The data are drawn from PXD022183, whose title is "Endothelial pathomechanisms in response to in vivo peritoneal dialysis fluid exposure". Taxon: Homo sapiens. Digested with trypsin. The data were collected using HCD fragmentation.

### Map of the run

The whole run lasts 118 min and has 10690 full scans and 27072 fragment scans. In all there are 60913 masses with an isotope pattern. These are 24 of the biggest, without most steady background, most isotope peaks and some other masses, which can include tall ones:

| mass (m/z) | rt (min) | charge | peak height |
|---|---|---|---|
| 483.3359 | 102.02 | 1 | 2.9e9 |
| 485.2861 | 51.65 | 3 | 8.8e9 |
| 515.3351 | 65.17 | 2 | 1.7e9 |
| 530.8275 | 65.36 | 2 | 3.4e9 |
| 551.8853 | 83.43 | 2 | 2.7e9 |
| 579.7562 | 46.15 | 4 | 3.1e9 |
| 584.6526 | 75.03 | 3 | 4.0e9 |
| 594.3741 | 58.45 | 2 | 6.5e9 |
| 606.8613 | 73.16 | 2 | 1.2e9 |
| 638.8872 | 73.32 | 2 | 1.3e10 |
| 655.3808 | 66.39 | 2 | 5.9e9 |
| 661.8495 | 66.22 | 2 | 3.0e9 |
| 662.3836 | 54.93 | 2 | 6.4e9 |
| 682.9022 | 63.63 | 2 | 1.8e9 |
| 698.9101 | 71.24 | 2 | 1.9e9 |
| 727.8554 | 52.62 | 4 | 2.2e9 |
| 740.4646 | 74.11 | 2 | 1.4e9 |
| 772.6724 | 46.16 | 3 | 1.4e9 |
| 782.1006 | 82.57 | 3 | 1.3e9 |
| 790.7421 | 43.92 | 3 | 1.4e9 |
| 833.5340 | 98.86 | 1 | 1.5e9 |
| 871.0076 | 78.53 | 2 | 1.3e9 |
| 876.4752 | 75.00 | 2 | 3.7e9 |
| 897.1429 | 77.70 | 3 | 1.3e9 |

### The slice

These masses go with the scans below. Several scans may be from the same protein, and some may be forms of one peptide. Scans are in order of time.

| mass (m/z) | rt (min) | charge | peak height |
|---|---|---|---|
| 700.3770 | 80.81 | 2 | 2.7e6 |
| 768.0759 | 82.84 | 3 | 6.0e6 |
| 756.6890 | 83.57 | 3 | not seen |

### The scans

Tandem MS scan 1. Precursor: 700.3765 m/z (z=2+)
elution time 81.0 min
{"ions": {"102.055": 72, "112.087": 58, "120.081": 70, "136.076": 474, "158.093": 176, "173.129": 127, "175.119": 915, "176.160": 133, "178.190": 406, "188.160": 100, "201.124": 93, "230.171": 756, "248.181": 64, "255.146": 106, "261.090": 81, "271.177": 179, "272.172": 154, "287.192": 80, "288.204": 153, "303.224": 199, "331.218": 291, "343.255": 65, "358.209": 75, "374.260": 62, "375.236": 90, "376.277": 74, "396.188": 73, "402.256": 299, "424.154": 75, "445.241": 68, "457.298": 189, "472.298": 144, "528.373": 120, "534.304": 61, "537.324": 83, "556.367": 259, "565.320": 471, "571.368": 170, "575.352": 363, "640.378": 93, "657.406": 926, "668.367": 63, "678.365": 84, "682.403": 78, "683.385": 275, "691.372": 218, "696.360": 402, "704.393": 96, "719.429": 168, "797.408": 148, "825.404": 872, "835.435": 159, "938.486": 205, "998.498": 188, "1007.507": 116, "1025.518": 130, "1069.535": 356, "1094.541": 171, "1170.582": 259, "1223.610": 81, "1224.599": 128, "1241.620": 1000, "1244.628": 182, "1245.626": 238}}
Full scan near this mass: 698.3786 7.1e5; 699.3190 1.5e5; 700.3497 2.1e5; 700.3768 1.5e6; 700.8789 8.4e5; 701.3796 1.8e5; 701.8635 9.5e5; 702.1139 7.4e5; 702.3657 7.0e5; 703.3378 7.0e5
Peptide call: [TMT6plex]-TAYMELSSLR
Confidence: 99%
Fragment annotation: y1 175.12, b5 825.40, whole tag 230.17, Y immonium 136.08, b3 565.32, b4 696.36, y5 575.35, y9 1069.54, b2 402.26, b1 331.22, p-H2O^2+ 691.37, b6 938.49, a1 303.22, y8 998.50, y2-NH3 271.18, y1-NH3 158.09, b8-H2O 1094.54, y7 835.44, y2 288.20, a5 797.41, b7 1025.52, internal LS-CO 173.13, b7-H2O 1007.51, y6 704.39, internal LS 201.12, y3 375.24, a3 537.32, internal ME 261.09, y3-NH3 358.21, internal YME 424.15, E immonium 102.06, y4-NH3 445.24, a4 668.37, a2 374.26, R-NH3 immonium 112.09

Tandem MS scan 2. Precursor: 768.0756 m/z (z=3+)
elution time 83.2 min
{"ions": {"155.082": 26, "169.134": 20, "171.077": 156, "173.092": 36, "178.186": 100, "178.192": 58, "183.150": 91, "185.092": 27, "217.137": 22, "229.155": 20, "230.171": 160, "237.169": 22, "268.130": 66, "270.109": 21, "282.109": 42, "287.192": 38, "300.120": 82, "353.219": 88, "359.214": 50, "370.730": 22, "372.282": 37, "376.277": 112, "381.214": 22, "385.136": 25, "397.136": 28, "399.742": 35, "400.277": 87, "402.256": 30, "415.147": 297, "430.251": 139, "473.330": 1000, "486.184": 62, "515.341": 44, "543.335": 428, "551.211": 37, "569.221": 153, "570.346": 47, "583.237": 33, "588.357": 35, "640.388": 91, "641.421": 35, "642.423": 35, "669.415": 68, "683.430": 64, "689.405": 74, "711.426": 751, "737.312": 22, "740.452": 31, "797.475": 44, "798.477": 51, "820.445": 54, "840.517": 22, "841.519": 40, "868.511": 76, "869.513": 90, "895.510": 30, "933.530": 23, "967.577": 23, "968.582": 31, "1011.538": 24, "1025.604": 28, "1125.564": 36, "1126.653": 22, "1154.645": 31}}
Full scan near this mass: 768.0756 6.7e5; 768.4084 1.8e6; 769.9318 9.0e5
Peptide call: not identified

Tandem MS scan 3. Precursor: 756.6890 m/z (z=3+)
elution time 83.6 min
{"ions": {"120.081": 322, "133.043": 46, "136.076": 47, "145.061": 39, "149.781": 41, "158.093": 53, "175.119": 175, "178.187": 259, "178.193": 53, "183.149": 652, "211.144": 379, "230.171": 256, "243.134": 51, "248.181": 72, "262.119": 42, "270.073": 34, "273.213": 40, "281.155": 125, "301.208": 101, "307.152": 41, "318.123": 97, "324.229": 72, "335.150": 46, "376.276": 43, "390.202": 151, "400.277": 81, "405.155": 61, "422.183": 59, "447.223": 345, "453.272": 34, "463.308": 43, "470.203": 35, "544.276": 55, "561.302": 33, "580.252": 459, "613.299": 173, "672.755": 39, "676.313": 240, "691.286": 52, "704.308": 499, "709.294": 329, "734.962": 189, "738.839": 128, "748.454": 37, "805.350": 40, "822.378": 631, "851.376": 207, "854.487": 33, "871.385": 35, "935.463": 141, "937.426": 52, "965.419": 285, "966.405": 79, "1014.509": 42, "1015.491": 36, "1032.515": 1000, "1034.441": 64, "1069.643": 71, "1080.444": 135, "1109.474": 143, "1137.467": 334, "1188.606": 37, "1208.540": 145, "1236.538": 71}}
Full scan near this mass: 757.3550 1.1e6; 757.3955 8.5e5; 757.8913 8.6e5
Peptide call: [TMT6plex]-C[Carbamidomethyl]GPC[Carbamidomethyl]FNN[Deamidated]GVPILEGTSC[Carbamidomethyl]R
Confidence: 90%
Competing matches: [TMT6plex]-C[Carbamidomethyl]GPC[Carbamidomethyl]FN[Deamidated]NGVPILEGTSC[Carbamidomethyl]R (5%)
The doubt is over which residue is modified.
Fragment annotation (best match): y9 1032.52, internal PI-CO 183.15, y7 822.38, b4 704.31, y5 580.25, internal PI 211.14, b2 447.22, b8 1137.47, y6 709.29, F immonium 120.08, b6 965.42, whole tag 230.17, a4 676.31, b5 851.38, y1 175.12, b1 390.20, a9 1208.54, a8 1109.47, y8 935.46, b7 1080.44, y2-NH3 318.12, internal PIL 324.23, b9 1236.54, y3-NH3 405.16, y3 422.18, b3 544.28, y1-NH3 158.09, a6 937.43, y6-H2O 691.29, internal LE 243.13, y2 335.15, C(cam) immonium 133.04, y9-H2O 1014.51, y4^2+ 262.12, y7-NH3 805.35, y11 1188.61, y9-NH3 1015.49, internal PILE 453.27

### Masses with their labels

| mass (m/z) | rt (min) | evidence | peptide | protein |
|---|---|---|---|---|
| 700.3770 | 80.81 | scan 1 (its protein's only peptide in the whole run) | [TMT6plex]-TAYMELSSLR | IGHV1-45 (or a close relative) (rests on one peptide) |
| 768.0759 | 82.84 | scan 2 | not assigned | - |
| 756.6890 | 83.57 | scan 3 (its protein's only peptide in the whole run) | [TMT6plex]-C[Carbamidomethyl]GPC[Carbamidomethyl]FNN[Deamidated]GVPILEGTSC[Carbamidomethyl]R (site uncertain) | C8A (rests on one peptide) |